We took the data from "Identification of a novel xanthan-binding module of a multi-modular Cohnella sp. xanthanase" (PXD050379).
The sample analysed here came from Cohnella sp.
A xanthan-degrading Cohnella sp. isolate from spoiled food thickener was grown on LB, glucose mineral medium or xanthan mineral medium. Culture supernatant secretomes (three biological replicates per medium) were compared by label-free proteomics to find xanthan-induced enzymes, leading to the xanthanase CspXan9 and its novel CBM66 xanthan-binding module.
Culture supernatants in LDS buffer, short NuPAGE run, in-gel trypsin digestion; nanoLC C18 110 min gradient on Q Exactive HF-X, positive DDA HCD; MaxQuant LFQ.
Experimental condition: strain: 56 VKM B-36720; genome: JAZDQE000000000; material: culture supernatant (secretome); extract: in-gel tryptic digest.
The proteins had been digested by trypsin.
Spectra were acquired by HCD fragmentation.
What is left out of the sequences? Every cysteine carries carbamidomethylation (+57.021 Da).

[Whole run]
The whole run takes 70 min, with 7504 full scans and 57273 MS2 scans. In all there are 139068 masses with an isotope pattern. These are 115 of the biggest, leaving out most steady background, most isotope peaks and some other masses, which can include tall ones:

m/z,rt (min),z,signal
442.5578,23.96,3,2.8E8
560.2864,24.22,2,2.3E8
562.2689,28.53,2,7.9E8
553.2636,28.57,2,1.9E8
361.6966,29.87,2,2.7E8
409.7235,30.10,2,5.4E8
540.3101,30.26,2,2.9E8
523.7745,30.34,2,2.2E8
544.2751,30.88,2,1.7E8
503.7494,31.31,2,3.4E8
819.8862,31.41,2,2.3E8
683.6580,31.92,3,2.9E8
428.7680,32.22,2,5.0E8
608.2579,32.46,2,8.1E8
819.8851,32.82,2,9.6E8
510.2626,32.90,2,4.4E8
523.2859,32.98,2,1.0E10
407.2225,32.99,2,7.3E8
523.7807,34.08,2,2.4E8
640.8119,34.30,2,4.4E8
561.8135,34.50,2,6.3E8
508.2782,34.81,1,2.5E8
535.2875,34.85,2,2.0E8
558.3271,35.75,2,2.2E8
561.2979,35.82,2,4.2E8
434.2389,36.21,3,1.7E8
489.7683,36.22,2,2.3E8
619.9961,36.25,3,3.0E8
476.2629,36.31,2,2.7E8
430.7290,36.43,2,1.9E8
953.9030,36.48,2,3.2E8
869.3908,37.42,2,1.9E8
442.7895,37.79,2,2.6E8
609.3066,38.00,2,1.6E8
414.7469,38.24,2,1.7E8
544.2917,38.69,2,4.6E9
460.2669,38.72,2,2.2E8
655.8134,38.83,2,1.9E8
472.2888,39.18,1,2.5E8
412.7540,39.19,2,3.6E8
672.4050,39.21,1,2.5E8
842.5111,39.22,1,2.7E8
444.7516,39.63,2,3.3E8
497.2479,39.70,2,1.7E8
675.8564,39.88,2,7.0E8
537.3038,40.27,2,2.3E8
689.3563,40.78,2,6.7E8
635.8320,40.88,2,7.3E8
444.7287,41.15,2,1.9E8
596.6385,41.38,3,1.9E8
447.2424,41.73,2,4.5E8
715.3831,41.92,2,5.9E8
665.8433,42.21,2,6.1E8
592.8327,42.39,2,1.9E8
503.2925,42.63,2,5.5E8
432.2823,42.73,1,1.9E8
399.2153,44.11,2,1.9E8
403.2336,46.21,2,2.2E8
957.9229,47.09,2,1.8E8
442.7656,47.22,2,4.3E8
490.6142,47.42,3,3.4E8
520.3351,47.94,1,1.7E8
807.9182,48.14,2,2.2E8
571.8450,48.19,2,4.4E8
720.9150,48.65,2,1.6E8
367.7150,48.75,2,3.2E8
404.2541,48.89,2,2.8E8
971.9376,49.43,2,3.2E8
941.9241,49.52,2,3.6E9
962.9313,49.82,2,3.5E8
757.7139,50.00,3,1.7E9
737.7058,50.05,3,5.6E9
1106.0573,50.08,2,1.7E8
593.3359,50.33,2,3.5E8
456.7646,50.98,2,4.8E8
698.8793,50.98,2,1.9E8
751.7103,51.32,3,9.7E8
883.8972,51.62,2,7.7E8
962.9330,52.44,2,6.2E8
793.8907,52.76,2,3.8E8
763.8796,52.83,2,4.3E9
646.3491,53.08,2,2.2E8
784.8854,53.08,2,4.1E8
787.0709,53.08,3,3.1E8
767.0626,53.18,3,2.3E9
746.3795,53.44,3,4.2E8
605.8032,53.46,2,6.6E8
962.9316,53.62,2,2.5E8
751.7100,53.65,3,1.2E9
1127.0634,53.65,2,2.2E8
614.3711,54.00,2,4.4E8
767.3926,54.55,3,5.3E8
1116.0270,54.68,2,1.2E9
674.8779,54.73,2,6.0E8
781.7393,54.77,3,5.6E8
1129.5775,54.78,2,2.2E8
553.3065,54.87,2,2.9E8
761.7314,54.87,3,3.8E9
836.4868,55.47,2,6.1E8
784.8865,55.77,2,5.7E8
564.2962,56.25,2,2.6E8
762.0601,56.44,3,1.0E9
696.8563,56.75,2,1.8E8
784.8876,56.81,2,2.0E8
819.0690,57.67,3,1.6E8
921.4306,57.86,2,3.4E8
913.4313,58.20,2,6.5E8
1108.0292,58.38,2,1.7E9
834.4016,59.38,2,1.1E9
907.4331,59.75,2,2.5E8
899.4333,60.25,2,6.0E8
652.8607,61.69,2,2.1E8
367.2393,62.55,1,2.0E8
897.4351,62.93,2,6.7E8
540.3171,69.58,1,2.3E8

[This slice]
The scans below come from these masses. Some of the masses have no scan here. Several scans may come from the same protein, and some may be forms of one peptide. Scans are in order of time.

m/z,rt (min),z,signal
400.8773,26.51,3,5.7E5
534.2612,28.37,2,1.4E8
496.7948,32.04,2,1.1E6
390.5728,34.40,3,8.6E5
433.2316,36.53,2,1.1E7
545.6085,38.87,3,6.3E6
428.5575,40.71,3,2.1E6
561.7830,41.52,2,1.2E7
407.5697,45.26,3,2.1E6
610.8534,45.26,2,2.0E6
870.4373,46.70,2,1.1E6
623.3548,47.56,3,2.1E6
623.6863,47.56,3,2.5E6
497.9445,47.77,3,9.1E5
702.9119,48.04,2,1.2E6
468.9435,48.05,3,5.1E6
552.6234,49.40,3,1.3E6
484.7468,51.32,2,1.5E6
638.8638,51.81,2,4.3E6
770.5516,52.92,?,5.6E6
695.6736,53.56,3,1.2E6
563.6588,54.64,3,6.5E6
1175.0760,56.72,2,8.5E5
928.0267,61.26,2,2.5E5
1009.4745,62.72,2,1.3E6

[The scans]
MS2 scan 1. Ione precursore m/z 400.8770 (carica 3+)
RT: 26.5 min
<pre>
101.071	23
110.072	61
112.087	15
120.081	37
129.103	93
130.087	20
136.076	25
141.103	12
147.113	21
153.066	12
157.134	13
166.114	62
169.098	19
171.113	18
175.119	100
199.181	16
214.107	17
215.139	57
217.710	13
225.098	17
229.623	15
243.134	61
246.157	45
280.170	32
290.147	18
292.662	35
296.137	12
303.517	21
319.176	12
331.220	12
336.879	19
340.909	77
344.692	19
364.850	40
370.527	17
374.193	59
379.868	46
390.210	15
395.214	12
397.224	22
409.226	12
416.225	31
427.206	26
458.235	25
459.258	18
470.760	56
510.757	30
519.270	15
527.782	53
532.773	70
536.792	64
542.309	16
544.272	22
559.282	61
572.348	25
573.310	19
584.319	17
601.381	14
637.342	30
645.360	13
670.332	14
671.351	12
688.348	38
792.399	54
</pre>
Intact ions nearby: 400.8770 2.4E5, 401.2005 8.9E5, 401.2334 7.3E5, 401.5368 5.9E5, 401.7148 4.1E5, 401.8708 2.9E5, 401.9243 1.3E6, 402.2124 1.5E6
Peaks accounted for: 175.119: y1; 544.272: y10++; 409.226: b4; 792.399: b8; 157.134: a2; 101.071: immonium Q; 110.072: immonium H; 112.087: immonium R-NH3; 120.081: immonium F
Candidates:
  LASHPGQTFSR, 90%
From: Heme response regulator HssR (KB449_12190, A0ABT6TFY7, Cohnella hashimotonis)

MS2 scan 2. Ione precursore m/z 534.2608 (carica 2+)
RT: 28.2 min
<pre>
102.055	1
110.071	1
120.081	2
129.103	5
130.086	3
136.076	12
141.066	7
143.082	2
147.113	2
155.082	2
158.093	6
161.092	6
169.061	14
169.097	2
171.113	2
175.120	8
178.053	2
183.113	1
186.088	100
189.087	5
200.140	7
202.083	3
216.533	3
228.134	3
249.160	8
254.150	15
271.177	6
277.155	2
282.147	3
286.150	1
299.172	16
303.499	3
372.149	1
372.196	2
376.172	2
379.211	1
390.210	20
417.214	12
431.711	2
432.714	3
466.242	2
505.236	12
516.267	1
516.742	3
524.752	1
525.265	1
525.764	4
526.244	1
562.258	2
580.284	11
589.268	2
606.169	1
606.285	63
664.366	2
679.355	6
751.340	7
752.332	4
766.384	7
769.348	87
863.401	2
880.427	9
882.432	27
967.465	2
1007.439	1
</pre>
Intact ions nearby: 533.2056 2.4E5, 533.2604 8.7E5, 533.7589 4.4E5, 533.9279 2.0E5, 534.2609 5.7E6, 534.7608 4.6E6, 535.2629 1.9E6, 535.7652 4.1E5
Peaks accounted for: 175.120: y1; 390.210: y3; 505.236: y4; 606.285: y5; 769.348: y6; 882.432: y7; 186.088: b2; 299.172: b3; 286.150: y2-NH3; 372.196: y3-H2O; 751.340: y6-H2O; 376.172: y6-H2O++; 432.714: y7-H2O++; 169.061: b2-NH3; 282.147: b3-NH3; 158.093: a2; 271.177: a3; 200.140: internal NI-CO; 228.134: internal NI; 249.160: internal IY-CO; 277.155: internal IY; 136.076: immonium Y
Candidates:
  ANIYTDSQR, 99%
From: catalase (DFP98_13060, A0A3D9IFL3, Cohnella phaseoli)

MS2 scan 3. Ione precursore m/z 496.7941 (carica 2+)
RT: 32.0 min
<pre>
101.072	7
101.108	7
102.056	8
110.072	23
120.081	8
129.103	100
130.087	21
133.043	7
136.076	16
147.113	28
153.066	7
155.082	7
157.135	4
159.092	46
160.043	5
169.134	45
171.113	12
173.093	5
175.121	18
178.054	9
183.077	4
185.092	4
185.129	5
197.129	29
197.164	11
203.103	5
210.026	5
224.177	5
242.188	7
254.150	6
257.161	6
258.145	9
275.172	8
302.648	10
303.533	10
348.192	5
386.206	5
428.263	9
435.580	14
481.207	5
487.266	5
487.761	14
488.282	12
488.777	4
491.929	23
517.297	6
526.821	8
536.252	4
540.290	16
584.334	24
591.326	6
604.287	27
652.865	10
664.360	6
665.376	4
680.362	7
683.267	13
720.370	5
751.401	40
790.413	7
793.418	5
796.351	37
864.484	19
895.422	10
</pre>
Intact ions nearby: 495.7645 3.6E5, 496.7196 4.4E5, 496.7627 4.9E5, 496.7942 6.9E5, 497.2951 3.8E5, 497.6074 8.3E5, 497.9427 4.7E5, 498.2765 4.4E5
Peaks accounted for: 147.113: y1; 275.172: y2; 517.297: y4; 680.362: y5; 751.401: y6; 864.484: y7; 242.188: b2; 129.103: y1-H2O; 130.087: y1-NH3; 257.161: y2-H2O; 258.145: y2-NH3; 386.206: y3-H2O; 224.177: b2-H2O; 101.108: a1; 488.282: precursor-NH3++; 348.192: internal IAY; 101.072: immonium Q; 102.056: immonium E; 136.076: immonium Y
Candidates:
  KIAYLEQK, 99%
From: ATP-binding cassette domain-containing protein (KB449_12060, A0ABT6TFU9, Cohnella hashimotonis)

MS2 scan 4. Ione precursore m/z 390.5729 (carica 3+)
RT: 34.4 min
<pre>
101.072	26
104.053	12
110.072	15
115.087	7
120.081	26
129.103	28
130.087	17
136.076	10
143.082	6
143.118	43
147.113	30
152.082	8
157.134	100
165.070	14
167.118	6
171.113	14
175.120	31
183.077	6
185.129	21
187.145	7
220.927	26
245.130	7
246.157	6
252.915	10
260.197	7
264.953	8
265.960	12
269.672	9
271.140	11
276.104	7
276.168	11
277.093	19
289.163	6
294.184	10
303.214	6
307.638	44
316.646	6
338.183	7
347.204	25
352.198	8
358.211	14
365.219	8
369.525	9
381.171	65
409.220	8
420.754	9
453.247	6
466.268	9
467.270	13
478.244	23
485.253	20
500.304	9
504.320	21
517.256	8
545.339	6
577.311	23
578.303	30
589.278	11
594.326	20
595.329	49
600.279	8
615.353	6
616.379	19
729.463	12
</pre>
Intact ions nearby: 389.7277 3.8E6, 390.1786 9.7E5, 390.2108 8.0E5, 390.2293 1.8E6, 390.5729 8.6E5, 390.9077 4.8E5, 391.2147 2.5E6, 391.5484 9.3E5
Peaks accounted for: 175.120: y1; 303.214: y2; 545.339: y4; 616.379: y5; 729.463: y6; 500.304: y9++; 171.113: b2; 420.754: y7-NH3++; 143.118: a2; 101.072: immonium Q
Candidates:
  AVAAQIAIEKR, 90%
From: PspA/IM30 family protein (KB449_35265, A0ABT6TVK7, Cohnella hashimotonis)

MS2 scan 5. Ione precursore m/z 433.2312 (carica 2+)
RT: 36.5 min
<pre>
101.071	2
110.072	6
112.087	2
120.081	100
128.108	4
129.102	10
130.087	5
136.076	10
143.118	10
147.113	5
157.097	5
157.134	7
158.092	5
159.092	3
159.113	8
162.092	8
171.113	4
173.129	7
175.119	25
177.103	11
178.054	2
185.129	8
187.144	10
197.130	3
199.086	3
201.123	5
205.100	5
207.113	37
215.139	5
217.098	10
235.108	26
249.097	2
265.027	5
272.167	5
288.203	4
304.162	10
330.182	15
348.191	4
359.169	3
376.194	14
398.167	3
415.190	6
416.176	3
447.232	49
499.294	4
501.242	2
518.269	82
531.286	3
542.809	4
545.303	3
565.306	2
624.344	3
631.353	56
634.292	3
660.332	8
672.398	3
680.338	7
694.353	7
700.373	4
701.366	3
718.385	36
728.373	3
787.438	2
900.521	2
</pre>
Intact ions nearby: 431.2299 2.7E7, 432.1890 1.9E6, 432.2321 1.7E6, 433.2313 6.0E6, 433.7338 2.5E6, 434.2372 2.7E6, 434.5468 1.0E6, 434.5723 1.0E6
Peaks accounted for: 175.119: y1; 376.194: y3; 447.232: y4; 518.269: y5; 631.353: y6; 718.385: y7; 235.108: b2; 348.191: b3; 158.092: y1-NH3; 359.169: y3-NH3; 501.242: y5-NH3; 700.373: y7-H2O; 217.098: b2-H2O; 330.182: b3-H2O; 207.113: a2; 157.134: internal LA-CO; 173.129: internal SL-CO; 185.129: internal LA; 201.123: internal SL; 112.087: immonium R-NH3; 120.081: immonium F
Candidates:
  FSLAASNR, 99%
From: catalase (DFP98_13060, A0A3D9IFL3, Cohnella phaseoli)

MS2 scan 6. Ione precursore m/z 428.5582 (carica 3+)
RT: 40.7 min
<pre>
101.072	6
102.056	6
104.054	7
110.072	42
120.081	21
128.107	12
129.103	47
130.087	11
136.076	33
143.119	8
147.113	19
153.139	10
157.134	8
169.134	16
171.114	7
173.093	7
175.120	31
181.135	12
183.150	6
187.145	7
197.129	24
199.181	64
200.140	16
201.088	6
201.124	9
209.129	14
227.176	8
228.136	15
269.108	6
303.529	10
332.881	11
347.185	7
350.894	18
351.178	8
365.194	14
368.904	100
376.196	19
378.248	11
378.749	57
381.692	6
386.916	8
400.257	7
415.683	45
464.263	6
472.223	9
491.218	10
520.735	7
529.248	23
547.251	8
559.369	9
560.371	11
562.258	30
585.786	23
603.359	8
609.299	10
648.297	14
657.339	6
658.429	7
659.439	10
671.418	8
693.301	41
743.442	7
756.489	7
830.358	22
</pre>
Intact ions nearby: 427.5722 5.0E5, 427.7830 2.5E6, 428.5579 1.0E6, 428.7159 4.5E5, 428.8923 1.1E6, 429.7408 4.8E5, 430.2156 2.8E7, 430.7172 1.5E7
Peaks accounted for: 175.120: y1; 376.196: y3; 491.218: y4; 562.258: y5; 693.301: y6; 830.358: y7; 415.683: y7++; 472.223: y8++; 529.248: y9++; 585.786: y10++; 227.176: b2; 520.735: y9-NH3++; 199.181: a2; 365.194: internal NLH; 104.054: immonium M; 110.072: immonium H
Candidates:
  LLNLHMADSNR, 99%
From: Sugar phosphate isomerase/epimerase family protein (KB449_02390, A0ABT6TB36, Cohnella hashimotonis)

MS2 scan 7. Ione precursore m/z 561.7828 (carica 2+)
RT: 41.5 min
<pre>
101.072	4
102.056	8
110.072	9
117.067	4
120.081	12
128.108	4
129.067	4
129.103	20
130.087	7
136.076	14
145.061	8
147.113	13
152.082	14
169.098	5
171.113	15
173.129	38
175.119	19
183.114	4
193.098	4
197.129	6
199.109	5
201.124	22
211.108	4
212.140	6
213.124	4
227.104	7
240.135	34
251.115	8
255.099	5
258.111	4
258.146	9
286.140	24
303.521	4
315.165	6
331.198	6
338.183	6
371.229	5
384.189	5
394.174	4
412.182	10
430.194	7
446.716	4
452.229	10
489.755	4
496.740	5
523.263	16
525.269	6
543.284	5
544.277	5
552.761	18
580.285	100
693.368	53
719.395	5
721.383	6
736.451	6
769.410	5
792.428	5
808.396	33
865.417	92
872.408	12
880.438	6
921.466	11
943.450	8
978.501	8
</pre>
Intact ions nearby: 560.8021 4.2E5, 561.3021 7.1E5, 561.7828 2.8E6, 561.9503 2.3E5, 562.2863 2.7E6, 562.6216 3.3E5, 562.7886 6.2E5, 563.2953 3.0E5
Peaks accounted for: 175.119: y1; 338.183: y2; 452.229: y3; 523.263: y4; 580.285: y5; 693.368: y6; 808.396: y7; 865.417: y8; 978.501: y9; 489.755: y9++; 145.061: b2; 258.146: b3; 315.165: b4; 430.194: b5; 240.135: b3-H2O; 412.182: b5-H2O; 525.269: b6-H2O; 117.067: a2; 101.072: internal GA-CO; 129.067: internal GA; 171.113: internal LG; 173.129: internal SL-CO; 183.114: internal SL-H2O; 201.124: internal SL; 286.140: internal LGD; 136.076: immonium Y
Candidates:
  GSLGDLGANYR, 99%
From: DUF1499 domain-containing protein (KB449_08115, A0ABT6TGI4, Cohnella hashimotonis)

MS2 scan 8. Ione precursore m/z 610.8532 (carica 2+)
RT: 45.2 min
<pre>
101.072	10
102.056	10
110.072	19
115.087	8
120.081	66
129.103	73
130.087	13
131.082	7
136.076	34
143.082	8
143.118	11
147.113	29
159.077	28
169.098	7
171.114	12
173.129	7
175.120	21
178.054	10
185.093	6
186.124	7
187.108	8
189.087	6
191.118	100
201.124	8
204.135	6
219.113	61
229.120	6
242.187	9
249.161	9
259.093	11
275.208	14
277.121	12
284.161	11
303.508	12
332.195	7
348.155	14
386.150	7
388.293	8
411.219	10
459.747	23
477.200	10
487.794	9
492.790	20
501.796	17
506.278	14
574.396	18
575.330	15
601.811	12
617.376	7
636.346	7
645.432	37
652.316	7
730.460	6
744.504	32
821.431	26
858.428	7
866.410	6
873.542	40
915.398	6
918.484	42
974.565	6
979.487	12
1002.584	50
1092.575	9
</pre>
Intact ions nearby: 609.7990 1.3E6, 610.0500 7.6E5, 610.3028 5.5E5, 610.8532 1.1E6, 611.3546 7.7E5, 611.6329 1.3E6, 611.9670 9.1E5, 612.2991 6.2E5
Peaks accounted for: 147.113: y1; 275.208: y2; 388.293: y3; 574.396: y5; 645.432: y6; 744.504: y7; 873.542: y8; 1002.584: y9; 501.796: y9++; 575.330: y10++; 219.113: b2; 348.155: b3; 477.200: b4; 129.103: y1-H2O; 130.087: y1-NH3; 492.790: y9-H2O++; 191.118: a2; 131.082: internal AS-CO; 143.118: internal VA-CO; 159.077: internal AS; 169.098: internal SV-H2O; 171.114: internal VA; 187.108: internal SV; 201.124: internal EV-CO; 229.120: internal EV; 242.187: internal LK; 259.093: internal EE; 277.121: internal FE; 102.056: immonium E; 120.081: immonium F
Candidates:
  AFEEVASVLKK, 99%
From: DUF1499 domain-containing protein (KB449_08115, A0ABT6TGI4, Cohnella hashimotonis)

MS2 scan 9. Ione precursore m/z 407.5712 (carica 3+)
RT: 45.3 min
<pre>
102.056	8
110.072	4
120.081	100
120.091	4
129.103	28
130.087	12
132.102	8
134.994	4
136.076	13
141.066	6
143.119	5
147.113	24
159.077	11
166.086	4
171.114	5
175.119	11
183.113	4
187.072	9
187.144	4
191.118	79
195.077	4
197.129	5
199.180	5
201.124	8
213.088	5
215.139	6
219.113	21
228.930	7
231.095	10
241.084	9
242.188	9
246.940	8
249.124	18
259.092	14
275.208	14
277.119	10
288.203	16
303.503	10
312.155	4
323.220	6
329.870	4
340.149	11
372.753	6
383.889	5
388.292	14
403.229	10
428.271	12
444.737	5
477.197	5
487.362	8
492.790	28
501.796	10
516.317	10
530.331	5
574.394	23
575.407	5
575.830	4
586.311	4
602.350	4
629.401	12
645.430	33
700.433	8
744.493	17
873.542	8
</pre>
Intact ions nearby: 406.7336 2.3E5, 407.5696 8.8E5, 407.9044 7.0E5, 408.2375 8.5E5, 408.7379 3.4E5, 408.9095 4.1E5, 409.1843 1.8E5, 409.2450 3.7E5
Same neutral mass as scan 8, in a different charge state and at about the same time. Recurring here: scan 8's y1, y2, y3, y5, y6, y7, y8 and y9++.
Peaks accounted for: 147.113: y1; 275.208: y2; 388.292: y3; 487.362: y4; 574.394: y5; 645.430: y6; 323.220: y6++; 744.493: y7; 372.753: y7++; 873.542: y8; 501.796: y9++; 383.889: y10+++; 219.113: b2; 477.197: b4; 129.103: y1-H2O; 130.087: y1-NH3; 428.271: y8-H2O++; 492.790: y9-H2O++; 191.118: a2; 141.066: internal AS-H2O; 143.119: internal VA-CO; 159.077: internal AS; 171.114: internal VA; 241.084: internal EE-H2O; 242.188: internal LK; 249.124: internal FE-CO; 259.092: internal EE; 277.119: internal FE; 102.056: immonium E; 120.081: immonium F
Candidates:
  AFEEVASVLKK, 99%
From: DUF1499 domain-containing protein (KB449_08115, A0ABT6TGI4, Cohnella hashimotonis)

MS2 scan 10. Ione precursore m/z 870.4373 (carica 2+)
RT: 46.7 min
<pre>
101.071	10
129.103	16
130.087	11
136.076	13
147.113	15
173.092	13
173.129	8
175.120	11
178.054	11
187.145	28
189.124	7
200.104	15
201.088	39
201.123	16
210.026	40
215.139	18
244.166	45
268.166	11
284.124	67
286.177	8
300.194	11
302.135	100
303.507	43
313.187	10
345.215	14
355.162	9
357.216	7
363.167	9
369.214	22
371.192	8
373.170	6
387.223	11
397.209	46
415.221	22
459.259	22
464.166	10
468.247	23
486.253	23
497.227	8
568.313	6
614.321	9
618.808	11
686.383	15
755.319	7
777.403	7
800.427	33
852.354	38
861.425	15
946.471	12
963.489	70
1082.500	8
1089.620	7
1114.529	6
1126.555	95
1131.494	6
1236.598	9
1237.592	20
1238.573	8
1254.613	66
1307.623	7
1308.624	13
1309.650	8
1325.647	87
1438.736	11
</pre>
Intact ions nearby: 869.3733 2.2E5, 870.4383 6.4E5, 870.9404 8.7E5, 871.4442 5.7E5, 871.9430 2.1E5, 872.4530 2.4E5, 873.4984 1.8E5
Peaks accounted for: 147.113: y1; 244.166: y2; 345.215: y3; 459.259: y4; 686.383: y6; 800.427: y7; 963.489: y8; 1126.555: y9; 1254.613: y10; 1325.647: y11; 1438.736: y12; 201.088: b2; 302.135: b3; 415.221: b4; 486.253: b5; 614.321: b6; 129.103: y1-H2O; 130.087: y1-NH3; 946.471: y8-NH3; 1236.598: y10-H2O; 1237.592: y10-NH3; 618.808: y10-H2O++; 1308.624: y11-NH3; 284.124: b3-H2O; 397.209: b4-H2O; 468.247: b5-H2O; 173.092: a2; 387.223: a4; 861.425: precursor-H2O++; 187.145: internal TI-CO; 200.104: internal AQ; 215.139: internal TI; 268.166: internal TIA-H2O; 286.177: internal TIA; 313.187: internal IAQ; 363.167: internal AQY; 101.071: immonium Q; 136.076: immonium Y
Candidates:
  AETIAQYYNNINTPK, 99%
From: Ribonucleoside-diphosphate reductase subunit beta (nrdF, A0ABT6TIY1, Cohnella hashimotonis)

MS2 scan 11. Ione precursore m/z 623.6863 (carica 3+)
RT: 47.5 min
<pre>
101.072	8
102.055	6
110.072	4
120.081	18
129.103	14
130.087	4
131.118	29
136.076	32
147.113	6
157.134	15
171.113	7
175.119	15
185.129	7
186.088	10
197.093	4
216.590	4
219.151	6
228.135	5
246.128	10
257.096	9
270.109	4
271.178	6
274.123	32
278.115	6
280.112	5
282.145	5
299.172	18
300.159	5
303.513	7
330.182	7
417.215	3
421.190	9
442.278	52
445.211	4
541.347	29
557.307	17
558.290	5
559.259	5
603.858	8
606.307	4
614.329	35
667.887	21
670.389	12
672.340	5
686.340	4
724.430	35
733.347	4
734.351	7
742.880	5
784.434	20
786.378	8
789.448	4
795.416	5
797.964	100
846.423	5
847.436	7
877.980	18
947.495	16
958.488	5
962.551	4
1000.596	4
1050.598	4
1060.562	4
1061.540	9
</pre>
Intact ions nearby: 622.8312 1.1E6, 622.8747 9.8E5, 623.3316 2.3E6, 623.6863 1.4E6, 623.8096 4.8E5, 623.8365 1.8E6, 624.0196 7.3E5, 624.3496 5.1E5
Peaks accounted for: 175.119: y1; 541.347: y5; 271.178: y5++; 1050.598: y10; 603.858: y11++; 667.887: y12++; 724.430: y13++; 797.964: y14++; 877.980: y15++; 274.123: b2; 421.190: b3; 789.448: y14-NH3++; 606.307: b10-NH3++; 246.128: a2; 101.072: immonium Q; 120.081: immonium F
Candidates:
  LCFLQRPGQQVPVAVR as its M+1 isotope, 98%
From: catalase (DFP98_13060, A0A3D9IFL3, Cohnella phaseoli)

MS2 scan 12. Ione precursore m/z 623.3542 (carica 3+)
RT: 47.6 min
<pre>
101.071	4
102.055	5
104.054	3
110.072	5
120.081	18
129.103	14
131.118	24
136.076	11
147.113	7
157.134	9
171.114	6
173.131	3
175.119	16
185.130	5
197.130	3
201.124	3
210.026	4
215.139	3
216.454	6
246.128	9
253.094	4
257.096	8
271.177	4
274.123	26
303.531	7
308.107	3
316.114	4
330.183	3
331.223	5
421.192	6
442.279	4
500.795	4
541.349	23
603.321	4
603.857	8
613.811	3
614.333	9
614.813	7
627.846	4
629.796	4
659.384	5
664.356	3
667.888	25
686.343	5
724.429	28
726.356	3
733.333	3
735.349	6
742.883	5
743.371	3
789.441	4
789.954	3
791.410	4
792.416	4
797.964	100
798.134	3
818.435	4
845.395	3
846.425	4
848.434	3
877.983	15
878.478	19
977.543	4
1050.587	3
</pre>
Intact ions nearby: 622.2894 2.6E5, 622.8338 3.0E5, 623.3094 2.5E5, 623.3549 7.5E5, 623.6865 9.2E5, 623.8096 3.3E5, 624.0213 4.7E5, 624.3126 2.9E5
Peaks accounted for: 175.119: y1; 541.349: y5; 271.177: y5++; 603.857: y11++; 667.888: y12++; 724.429: y13++; 797.964: y14++; 877.983: y15++; 274.123: b2; 421.192: b3; 818.435: b6; 614.813: b10++; 664.356: b11++; 246.128: a2; 171.114: internal VA; 197.130: internal VP; 308.107: internal CF; 101.071: immonium Q; 120.081: immonium F; 878.478: y15++ isotope
Candidates:
  LCFLQRPGQQVPVAVR, 99%
From: catalase (DFP98_13060, A0A3D9IFL3, Cohnella phaseoli)

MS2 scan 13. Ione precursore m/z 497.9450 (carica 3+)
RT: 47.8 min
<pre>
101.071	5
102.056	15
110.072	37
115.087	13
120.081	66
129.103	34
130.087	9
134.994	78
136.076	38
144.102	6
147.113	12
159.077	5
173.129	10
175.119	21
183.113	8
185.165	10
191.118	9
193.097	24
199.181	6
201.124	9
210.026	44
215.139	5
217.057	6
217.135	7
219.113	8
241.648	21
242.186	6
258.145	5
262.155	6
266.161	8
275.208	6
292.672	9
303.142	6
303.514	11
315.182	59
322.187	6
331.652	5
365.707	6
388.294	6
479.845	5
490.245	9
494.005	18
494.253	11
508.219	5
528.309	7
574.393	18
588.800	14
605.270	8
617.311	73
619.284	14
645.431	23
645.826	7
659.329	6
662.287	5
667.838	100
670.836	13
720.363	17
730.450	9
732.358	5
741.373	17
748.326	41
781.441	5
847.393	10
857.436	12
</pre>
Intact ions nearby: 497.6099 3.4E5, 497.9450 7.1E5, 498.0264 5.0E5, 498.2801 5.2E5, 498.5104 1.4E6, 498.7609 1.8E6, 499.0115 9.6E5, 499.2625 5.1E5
Against scan 8, this peptide measures about 271.12 Da heavier. Shared peaks include scan 8's y1, y2, y3, y5 and y6. Moved by the same mass: scan 8's b2 to 490.245 (b4 here), b3 to 619.284 (b5 here), b4 to 748.326 (b6 here).
Peaks accounted for: 147.113: y1; 275.208: y2; 388.294: y3; 574.393: y5; 645.431: y6; 490.245: b4; 619.284: b5; 748.326: b6; 847.393: b7; 129.103: y1-H2O; 130.087: y1-NH3; 315.182: a3; 258.145: internal VAS; 102.056: immonium E; 120.081: immonium F
Candidates:
  DRAFEEVASVLKK, 99%
From: DUF1499 domain-containing protein (KB449_08115, A0ABT6TGI4, Cohnella hashimotonis)

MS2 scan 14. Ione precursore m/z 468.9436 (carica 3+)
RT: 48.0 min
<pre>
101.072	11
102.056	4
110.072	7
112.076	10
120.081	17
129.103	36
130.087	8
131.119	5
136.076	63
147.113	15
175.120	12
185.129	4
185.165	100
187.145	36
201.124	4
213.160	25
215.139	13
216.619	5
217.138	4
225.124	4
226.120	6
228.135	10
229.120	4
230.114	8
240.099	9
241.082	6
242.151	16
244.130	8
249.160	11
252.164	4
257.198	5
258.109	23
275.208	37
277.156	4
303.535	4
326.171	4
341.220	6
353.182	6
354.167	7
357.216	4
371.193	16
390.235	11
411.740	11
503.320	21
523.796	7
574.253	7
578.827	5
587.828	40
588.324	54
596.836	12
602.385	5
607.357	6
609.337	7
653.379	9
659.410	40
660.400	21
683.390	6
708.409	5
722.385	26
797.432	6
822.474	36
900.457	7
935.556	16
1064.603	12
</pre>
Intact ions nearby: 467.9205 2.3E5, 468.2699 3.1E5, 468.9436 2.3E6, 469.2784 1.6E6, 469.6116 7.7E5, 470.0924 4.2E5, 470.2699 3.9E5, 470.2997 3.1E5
Peaks accounted for: 147.113: y1; 275.208: y2; 390.235: y3; 503.320: y4; 252.164: y4++; 602.385: y5; 659.410: y6; 822.474: y7; 411.740: y7++; 935.556: y8; 1064.603: y9; 596.836: y10++; 653.379: y11++; 213.160: b2; 341.220: b3; 129.103: y1-H2O; 130.087: y1-NH3; 257.198: y2-H2O; 523.796: y9-H2O++; 587.828: y10-H2O++; 588.324: y10-NH3++; 185.165: a2; 201.124: internal LD-CO; 229.120: internal LD; 230.114: internal QE-CO; 240.099: internal QE-H2O; 242.151: internal IQ; 244.130: internal DK; 249.160: internal IY-CO; 258.109: internal QE; 277.156: internal IY; 353.182: internal IQE-H2O; 357.216: internal LDK; 371.193: internal IQE; 101.072: immonium Q; 102.056: immonium E; 136.076: immonium Y
Candidates:
  VIQEIYGVLDKK, 99%
From: DUF1499 domain-containing protein (KB449_08115, A0ABT6TGI4, Cohnella hashimotonis)

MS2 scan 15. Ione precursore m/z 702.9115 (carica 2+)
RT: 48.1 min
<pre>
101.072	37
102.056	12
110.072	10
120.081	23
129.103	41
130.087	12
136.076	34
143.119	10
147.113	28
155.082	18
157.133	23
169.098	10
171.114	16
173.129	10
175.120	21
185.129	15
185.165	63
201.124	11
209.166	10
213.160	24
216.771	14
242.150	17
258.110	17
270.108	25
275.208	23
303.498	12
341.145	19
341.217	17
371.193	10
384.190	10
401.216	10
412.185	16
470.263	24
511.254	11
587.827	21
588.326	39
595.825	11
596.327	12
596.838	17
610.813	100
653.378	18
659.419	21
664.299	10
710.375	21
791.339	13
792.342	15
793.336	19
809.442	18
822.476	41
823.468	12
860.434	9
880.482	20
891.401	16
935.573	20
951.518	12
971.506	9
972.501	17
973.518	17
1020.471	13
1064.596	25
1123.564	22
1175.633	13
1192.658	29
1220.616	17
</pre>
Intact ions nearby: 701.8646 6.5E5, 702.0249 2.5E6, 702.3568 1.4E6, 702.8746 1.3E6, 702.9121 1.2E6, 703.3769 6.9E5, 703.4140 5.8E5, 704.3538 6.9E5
Same neutral mass as scan 14, at another charge and at about the same time. The peaks in common include scan 14's y1, y2, y6, y7, y8, y9, y10++ and y11++.
Peaks accounted for: 147.113: y1; 275.208: y2; 659.419: y6; 822.476: y7; 935.573: y8; 1064.596: y9; 1192.658: y10; 596.838: y10++; 653.378: y11++; 213.160: b2; 341.217: b3; 470.263: b4; 129.103: y1-H2O; 130.087: y1-NH3; 1175.633: y10-NH3; 587.827: y10-H2O++; 588.326: y10-NH3++; 185.165: a2; 371.193: internal IQE; 101.072: immonium Q; 102.056: immonium E; 136.076: immonium Y
Candidates:
  VIQEIYGVLDKK, 99%
From: DUF1499 domain-containing protein (KB449_08115, A0ABT6TGI4, Cohnella hashimotonis)

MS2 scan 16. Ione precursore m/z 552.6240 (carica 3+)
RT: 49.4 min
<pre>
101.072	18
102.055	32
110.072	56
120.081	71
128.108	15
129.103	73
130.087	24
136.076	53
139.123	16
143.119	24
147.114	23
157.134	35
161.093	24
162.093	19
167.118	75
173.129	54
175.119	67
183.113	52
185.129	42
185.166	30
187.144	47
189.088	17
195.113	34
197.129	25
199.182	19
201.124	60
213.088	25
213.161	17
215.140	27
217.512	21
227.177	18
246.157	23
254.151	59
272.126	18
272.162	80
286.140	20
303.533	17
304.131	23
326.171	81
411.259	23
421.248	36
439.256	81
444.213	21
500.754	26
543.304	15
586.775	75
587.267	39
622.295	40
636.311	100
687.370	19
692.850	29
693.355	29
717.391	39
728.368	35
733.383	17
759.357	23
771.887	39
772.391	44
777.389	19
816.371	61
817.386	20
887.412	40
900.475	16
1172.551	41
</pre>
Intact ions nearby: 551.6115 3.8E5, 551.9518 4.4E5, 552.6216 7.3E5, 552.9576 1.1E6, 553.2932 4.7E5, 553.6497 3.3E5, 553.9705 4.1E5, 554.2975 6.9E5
Peaks accounted for: 175.119: y1; 622.295: y5; 759.357: y6; 816.371: y7; 887.412: y8; 444.213: y8++; 500.754: y9++; 1172.551: y11; 586.775: y11++; 636.311: y12++; 692.850: y13++; 728.368: y14++; 771.887: y15++; 201.124: b2; 272.162: b3; 183.113: b2-H2O; 254.151: b3-H2O; 173.129: a2; 157.134: internal AL-CO; 185.129: internal AL; 185.166: internal LV-CO; 213.161: internal LV; 272.126: internal VGD; 286.140: internal GDL; 101.072: immonium Q; 110.072: immonium H; 120.081: immonium F; 693.355: y13++ isotope; 772.391: y15++ isotope
Candidates:
  ISALVGDLAGHGFQDR, 99%
From: Sugar phosphate isomerase/epimerase family protein (KB449_03415, A0ABT6TDF3, Cohnella hashimotonis)

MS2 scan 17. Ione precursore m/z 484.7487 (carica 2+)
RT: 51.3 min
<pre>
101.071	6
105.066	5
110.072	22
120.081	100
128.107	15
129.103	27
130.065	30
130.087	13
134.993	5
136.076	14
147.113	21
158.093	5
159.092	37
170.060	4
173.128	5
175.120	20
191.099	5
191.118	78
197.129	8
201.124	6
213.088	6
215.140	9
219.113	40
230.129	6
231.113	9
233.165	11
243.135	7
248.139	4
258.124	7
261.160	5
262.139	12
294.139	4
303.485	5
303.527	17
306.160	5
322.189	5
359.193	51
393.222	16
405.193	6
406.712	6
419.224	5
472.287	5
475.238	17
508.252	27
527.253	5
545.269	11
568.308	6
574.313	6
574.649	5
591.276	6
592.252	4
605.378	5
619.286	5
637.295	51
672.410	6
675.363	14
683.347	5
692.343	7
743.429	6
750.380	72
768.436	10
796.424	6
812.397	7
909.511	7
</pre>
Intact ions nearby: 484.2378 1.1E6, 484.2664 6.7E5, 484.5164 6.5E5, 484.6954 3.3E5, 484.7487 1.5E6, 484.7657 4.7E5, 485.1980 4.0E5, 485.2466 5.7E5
Peaks accounted for: 175.120: y1; 322.189: y2; 393.222: y3; 508.252: y4; 637.295: y5; 750.380: y6; 219.113: b2; 158.093: y1-NH3; 619.286: y5-H2O; 191.118: a2; 215.140: internal LE-CO; 233.165: internal FL-CO; 243.135: internal LE; 261.160: internal FL; 120.081: immonium F
Candidates:
  AFLEDAFR, 99%
From: Spore coat protein (KB449_28640, A0ABT6TSM7, Cohnella hashimotonis)

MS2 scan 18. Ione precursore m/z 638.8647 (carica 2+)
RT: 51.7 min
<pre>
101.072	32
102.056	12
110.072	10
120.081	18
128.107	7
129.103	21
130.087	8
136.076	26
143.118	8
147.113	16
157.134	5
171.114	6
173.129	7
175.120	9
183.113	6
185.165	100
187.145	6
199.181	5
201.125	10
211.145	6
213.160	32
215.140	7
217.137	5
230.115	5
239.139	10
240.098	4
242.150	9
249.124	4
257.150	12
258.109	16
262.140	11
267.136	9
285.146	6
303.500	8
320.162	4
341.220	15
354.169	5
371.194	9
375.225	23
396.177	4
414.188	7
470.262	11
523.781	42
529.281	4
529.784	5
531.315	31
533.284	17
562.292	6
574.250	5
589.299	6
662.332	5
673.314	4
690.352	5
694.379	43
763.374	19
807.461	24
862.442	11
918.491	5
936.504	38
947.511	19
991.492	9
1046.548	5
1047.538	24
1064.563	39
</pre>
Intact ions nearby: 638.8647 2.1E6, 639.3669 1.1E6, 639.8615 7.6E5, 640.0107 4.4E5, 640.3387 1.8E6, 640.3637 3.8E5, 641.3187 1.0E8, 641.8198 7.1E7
Relative to scan 15, this peptide measures about 128.09 Da lighter. The peaks in common include scan 15's b2, b3, b4 and y1. Shifted by that mass: that scan's y6 to 531.315 (y5 here), y7 to 694.379 (y6 here), y8 to 807.461 (y7 here), y9 to 936.504 (y8 here), y10 to 1064.563 (y9 here).
Peaks accounted for: 147.113: y1; 262.140: y2; 375.225: y3; 531.315: y5; 694.379: y6; 807.461: y7; 936.504: y8; 1064.563: y9; 213.160: b2; 341.220: b3; 470.262: b4; 129.103: y1-H2O; 130.087: y1-NH3; 918.491: y8-H2O; 1046.548: y9-H2O; 1047.538: y9-NH3; 523.781: y9-H2O++; 185.165: a2; 230.115: internal QE-CO; 240.098: internal QE-H2O; 242.150: internal IQ; 258.109: internal QE; 320.162: internal YGV; 371.194: internal IQE; 101.072: immonium Q; 102.056: immonium E; 136.076: immonium Y
Candidates:
  VIQEIYGVLDK, 99%
From: DUF1499 domain-containing protein (KB449_08115, A0ABT6TGI4, Cohnella hashimotonis)

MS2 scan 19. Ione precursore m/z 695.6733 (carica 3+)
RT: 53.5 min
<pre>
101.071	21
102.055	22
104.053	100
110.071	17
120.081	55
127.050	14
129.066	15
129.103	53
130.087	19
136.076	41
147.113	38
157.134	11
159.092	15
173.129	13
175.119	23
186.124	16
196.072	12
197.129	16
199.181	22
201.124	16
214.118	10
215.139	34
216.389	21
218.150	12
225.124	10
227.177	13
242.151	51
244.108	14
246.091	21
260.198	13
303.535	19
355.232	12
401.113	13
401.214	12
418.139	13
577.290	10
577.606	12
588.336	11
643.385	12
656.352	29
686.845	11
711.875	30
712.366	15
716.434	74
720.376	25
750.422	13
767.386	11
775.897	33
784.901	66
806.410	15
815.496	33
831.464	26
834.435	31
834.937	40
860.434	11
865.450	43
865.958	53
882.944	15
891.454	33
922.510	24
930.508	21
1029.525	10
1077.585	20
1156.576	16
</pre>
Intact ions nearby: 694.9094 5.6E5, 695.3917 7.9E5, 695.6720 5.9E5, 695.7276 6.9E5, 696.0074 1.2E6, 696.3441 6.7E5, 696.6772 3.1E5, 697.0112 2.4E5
Peaks accounted for: 147.113: y1; 218.150: y2; 588.336: y5; 716.434: y6; 831.464: y7; 930.508: y8; 1077.585: y9; 784.901: y13++; 834.435: y14++; 891.454: y15++; 418.139: b4; 129.103: y1-H2O; 130.087: y1-NH3; 201.124: y2-NH3; 775.897: y13-H2O++; 882.944: y15-NH3++; 401.113: b4-NH3; 101.071: immonium Q; 102.055: immonium E; 104.053: immonium M; 120.081: immonium F; 834.937: y14++ isotope
Candidates:
  GDMNVSQ[Deamidated]QFFVDKLEQAK, 50%
  GDMNVSQQ[Deamidated]FFVDKLEQAK, 45%
From: Uncharacterized protein (KB449_08275, A0ABT6TDW8, Cohnella hashimotonis)

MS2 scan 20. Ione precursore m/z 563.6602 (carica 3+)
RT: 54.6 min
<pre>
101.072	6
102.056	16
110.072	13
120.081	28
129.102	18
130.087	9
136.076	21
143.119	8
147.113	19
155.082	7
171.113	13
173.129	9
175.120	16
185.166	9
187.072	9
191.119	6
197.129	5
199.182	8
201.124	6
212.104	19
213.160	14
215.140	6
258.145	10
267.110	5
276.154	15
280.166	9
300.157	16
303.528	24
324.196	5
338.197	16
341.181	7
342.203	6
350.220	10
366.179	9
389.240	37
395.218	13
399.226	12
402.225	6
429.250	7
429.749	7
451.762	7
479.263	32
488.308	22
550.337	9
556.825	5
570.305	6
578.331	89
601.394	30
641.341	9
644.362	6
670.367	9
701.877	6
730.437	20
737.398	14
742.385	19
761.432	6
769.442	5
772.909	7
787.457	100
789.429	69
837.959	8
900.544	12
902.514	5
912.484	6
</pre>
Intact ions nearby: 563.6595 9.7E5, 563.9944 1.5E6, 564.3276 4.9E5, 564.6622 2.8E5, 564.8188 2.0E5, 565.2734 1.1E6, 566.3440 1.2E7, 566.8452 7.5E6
Peaks accounted for: 147.113: y1; 276.154: y2; 389.240: y3; 488.308: y4; 601.394: y5; 730.437: y6; 787.457: y7; 900.544: y8; 213.160: b2; 350.220: b3; 479.263: b4; 578.331: b5; 338.197: b6++; 789.429: b7; 395.218: b7++; 902.514: b8; 451.762: b8++; 129.102: y1-H2O; 130.087: y1-NH3; 258.145: y2-H2O; 769.442: y7-H2O; 185.166: a2; 550.337: a5; 761.432: a7; 143.119: internal IG-CO; 171.113: internal IG; 187.072: internal GE; 197.129: internal VP; 212.104: internal PN; 267.110: internal HE; 300.157: internal IGE; 342.203: internal ELV; 366.179: internal HEV; 399.226: internal GELV; 102.056: immonium E; 110.072: immonium H
Candidates:
  VLHEVPNIGELVLEK, 99%
From: DUF1499 domain-containing protein (KB449_08115, A0ABT6TGI4, Cohnella hashimotonis)

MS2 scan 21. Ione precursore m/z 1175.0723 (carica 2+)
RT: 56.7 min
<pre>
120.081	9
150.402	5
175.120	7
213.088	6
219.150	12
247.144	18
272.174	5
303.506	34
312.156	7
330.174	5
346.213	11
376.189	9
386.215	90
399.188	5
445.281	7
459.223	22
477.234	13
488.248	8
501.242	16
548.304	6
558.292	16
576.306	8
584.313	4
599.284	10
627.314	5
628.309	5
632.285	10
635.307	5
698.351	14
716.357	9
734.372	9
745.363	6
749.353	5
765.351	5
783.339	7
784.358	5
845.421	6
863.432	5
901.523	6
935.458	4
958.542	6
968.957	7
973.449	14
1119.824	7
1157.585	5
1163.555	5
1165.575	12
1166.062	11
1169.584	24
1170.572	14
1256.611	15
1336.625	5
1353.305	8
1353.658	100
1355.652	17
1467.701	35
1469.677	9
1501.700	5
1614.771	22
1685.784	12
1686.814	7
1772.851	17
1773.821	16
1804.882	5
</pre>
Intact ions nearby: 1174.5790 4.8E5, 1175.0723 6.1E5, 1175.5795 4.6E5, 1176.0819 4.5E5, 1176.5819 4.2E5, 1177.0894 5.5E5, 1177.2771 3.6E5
Peaks accounted for: 175.120: y1; 386.215: y3; 501.242: y4; 632.285: y5; 745.363: y6; 973.449: y8; 1169.584: y10; 1256.611: y11; 1353.658: y12; 1467.701: y13; 1614.771: y14; 1685.784: y15; 1772.851: y16; 247.144: b2; 376.189: b3; 477.234: b4; 576.306: b5; 734.372: b7; 1336.625: y12-NH3; 459.223: b4-H2O; 558.292: b5-H2O; 716.357: b7-H2O; 863.432: b8-H2O; 219.150: a2; 548.304: a5; 1165.575: precursor-H2O++; 1166.062: precursor-NH3++; 213.088: internal DP; 120.081: immonium F
Candidates:
  FVETVSAFNPSPVNNLMDPNR as its M+1 isotope, 99%
From: catalase (DFP98_13060, A0A3D9IFL3, Cohnella phaseoli)

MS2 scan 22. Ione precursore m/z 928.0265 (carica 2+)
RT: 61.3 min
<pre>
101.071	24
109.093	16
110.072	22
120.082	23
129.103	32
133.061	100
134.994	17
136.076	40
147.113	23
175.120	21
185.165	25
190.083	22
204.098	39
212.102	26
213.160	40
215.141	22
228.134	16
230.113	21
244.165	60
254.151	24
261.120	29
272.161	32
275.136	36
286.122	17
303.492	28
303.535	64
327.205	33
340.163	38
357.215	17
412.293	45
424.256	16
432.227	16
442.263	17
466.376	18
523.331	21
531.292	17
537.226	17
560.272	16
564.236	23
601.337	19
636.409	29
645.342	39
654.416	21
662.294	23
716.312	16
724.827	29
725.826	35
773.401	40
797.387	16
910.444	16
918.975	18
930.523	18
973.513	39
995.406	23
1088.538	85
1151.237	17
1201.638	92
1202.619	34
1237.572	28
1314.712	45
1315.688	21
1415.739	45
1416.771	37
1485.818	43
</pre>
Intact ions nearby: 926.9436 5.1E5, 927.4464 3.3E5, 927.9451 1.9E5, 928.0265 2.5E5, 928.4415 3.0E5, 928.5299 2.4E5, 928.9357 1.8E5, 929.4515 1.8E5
Peaks accounted for: 147.113: y1; 244.165: y2; 432.227: y4; 531.292: y5; 645.342: y7; 773.401: y8; 973.513: y10; 1088.538: y11; 1201.638: y12; 1314.712: y13; 1415.739: y14; 213.160: b2; 327.205: b4; 654.416: b7; 129.103: y1-H2O; 523.331: b6-H2O; 636.409: b7-H2O; 185.165: a2; 228.134: internal LGG; 254.151: internal GLT-H2O; 272.161: internal GLT; 286.122: internal GMP; 101.071: immonium Q
Candidates:
  VLGGLTLLDTVQGGVGMPK, 99%
From: Ribonucleoside-diphosphate reductase subunit beta (nrdF, A0ABT6TIY1, Cohnella hashimotonis)

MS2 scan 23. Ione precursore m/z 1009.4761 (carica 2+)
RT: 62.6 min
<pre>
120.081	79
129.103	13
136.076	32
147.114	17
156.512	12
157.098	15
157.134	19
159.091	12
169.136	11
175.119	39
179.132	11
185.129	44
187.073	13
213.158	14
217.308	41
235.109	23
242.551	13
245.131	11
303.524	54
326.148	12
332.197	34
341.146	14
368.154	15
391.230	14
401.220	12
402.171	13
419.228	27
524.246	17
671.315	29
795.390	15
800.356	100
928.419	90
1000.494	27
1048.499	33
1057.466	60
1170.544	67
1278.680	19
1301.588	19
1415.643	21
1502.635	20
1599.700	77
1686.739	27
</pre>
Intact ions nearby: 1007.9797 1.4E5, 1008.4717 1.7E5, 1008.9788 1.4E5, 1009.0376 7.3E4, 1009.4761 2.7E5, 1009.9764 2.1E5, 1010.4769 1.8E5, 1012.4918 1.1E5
Peaks accounted for: 175.119: y1; 524.246: y4; 671.315: y5; 800.356: y6; 928.419: y8; 1057.466: y9; 1170.544: y10; 1301.588: y11; 1415.643: y12; 1599.700: y14; 1686.739: y15; 185.129: b2; 332.197: b3; 419.228: b4; 401.220: b4-H2O; 157.134: a2; 187.073: internal EG; 235.109: internal FS; 245.131: internal ML; 120.081: immonium F
Candidates:
  LAFSPSNMLEGAEFSFDR, 99%
From: catalase (DFP98_13060, A0A3D9IFL3, Cohnella phaseoli)

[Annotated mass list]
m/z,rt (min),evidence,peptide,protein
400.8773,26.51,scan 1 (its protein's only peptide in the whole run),LASHPGQTFSR,Heme response regulator HssR (A0ABT6TFY7) (rests on one peptide)
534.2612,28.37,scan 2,ANIYTDSQR,catalase (A0A3D9IFL3)
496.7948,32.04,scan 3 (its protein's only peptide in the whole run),KIAYLEQK,ATP-binding cassette domain-containing protein (A0ABT6TFU9) (rests on one peptide)
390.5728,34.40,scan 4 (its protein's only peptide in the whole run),AVAAQIAIEKR,PspA/IM30 family protein (A0ABT6TVK7) (rests on one peptide)
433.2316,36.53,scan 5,FSLAASNR,catalase (A0A3D9IFL3)
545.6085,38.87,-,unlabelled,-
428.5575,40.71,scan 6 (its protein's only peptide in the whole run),LLNLHMADSNR,Sugar phosphate isomerase/epimerase family protein (A0ABT6TB36) (rests on one peptide)
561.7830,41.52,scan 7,GSLGDLGANYR,DUF1499 domain-containing protein (A0ABT6TGI4)
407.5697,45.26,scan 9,AFEEVASVLKK,DUF1499 domain-containing protein (A0ABT6TGI4)
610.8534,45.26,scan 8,AFEEVASVLKK,DUF1499 domain-containing protein (A0ABT6TGI4)
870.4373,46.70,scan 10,AETIAQYYNNINTPK,nrdF
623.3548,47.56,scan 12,LCFLQRPGQQVPVAVR,catalase (A0A3D9IFL3)
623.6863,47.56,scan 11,LCFLQRPGQQVPVAVR as its M+1 isotope,catalase (A0A3D9IFL3)
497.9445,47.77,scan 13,DRAFEEVASVLKK,DUF1499 domain-containing protein (A0ABT6TGI4)
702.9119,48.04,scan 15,VIQEIYGVLDKK,DUF1499 domain-containing protein (A0ABT6TGI4)
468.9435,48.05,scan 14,VIQEIYGVLDKK,DUF1499 domain-containing protein (A0ABT6TGI4)
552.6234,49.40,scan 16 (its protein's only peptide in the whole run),ISALVGDLAGHGFQDR,Sugar phosphate isomerase/epimerase family protein (A0ABT6TDF3) (rests on one peptide)
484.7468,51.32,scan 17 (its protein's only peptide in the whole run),AFLEDAFR,Spore coat protein (A0ABT6TSM7) (rests on one peptide)
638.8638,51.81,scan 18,VIQEIYGVLDK,DUF1499 domain-containing protein (A0ABT6TGI4)
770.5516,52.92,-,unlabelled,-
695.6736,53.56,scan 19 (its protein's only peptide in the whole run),GDMNVSQ[Deamidated]QFFVDKLEQAK (site uncertain),Uncharacterized protein (A0ABT6TDW8) (rests on one peptide)
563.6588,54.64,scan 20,VLHEVPNIGELVLEK,DUF1499 domain-containing protein (A0ABT6TGI4)
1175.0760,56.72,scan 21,FVETVSAFNPSPVNNLMDPNR as its M+1 isotope,catalase (A0A3D9IFL3)
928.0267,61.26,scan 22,VLGGLTLLDTVQGGVGMPK,nrdF
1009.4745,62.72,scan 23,LAFSPSNMLEGAEFSFDR,catalase (A0A3D9IFL3)

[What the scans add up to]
- Scans 2, 5, 11, 12, 21 and 23: 5 peptides of catalase (DFP98_13060, A0A3D9IFL3, Cohnella phaseoli). These scans cover residues 89-112, 153-173, 324-341 and 347-355 of its 464 residues.
- Scans 7, 8, 9, 13, 14, 15, 18 and 20: 6 peptides of DUF1499 domain-containing protein (KB449_08115, A0ABT6TGI4, Cohnella hashimotonis). These scans cover residues 35-47, 53-67 and 99-121 of its 127 residues.
- Scans 10 and 22: 2 peptides of Ribonucleoside-diphosphate reductase subunit beta (nrdF, A0ABT6TIY1, Cohnella hashimotonis). These scans cover residues 57-75 and 133-147 of its 319 residues.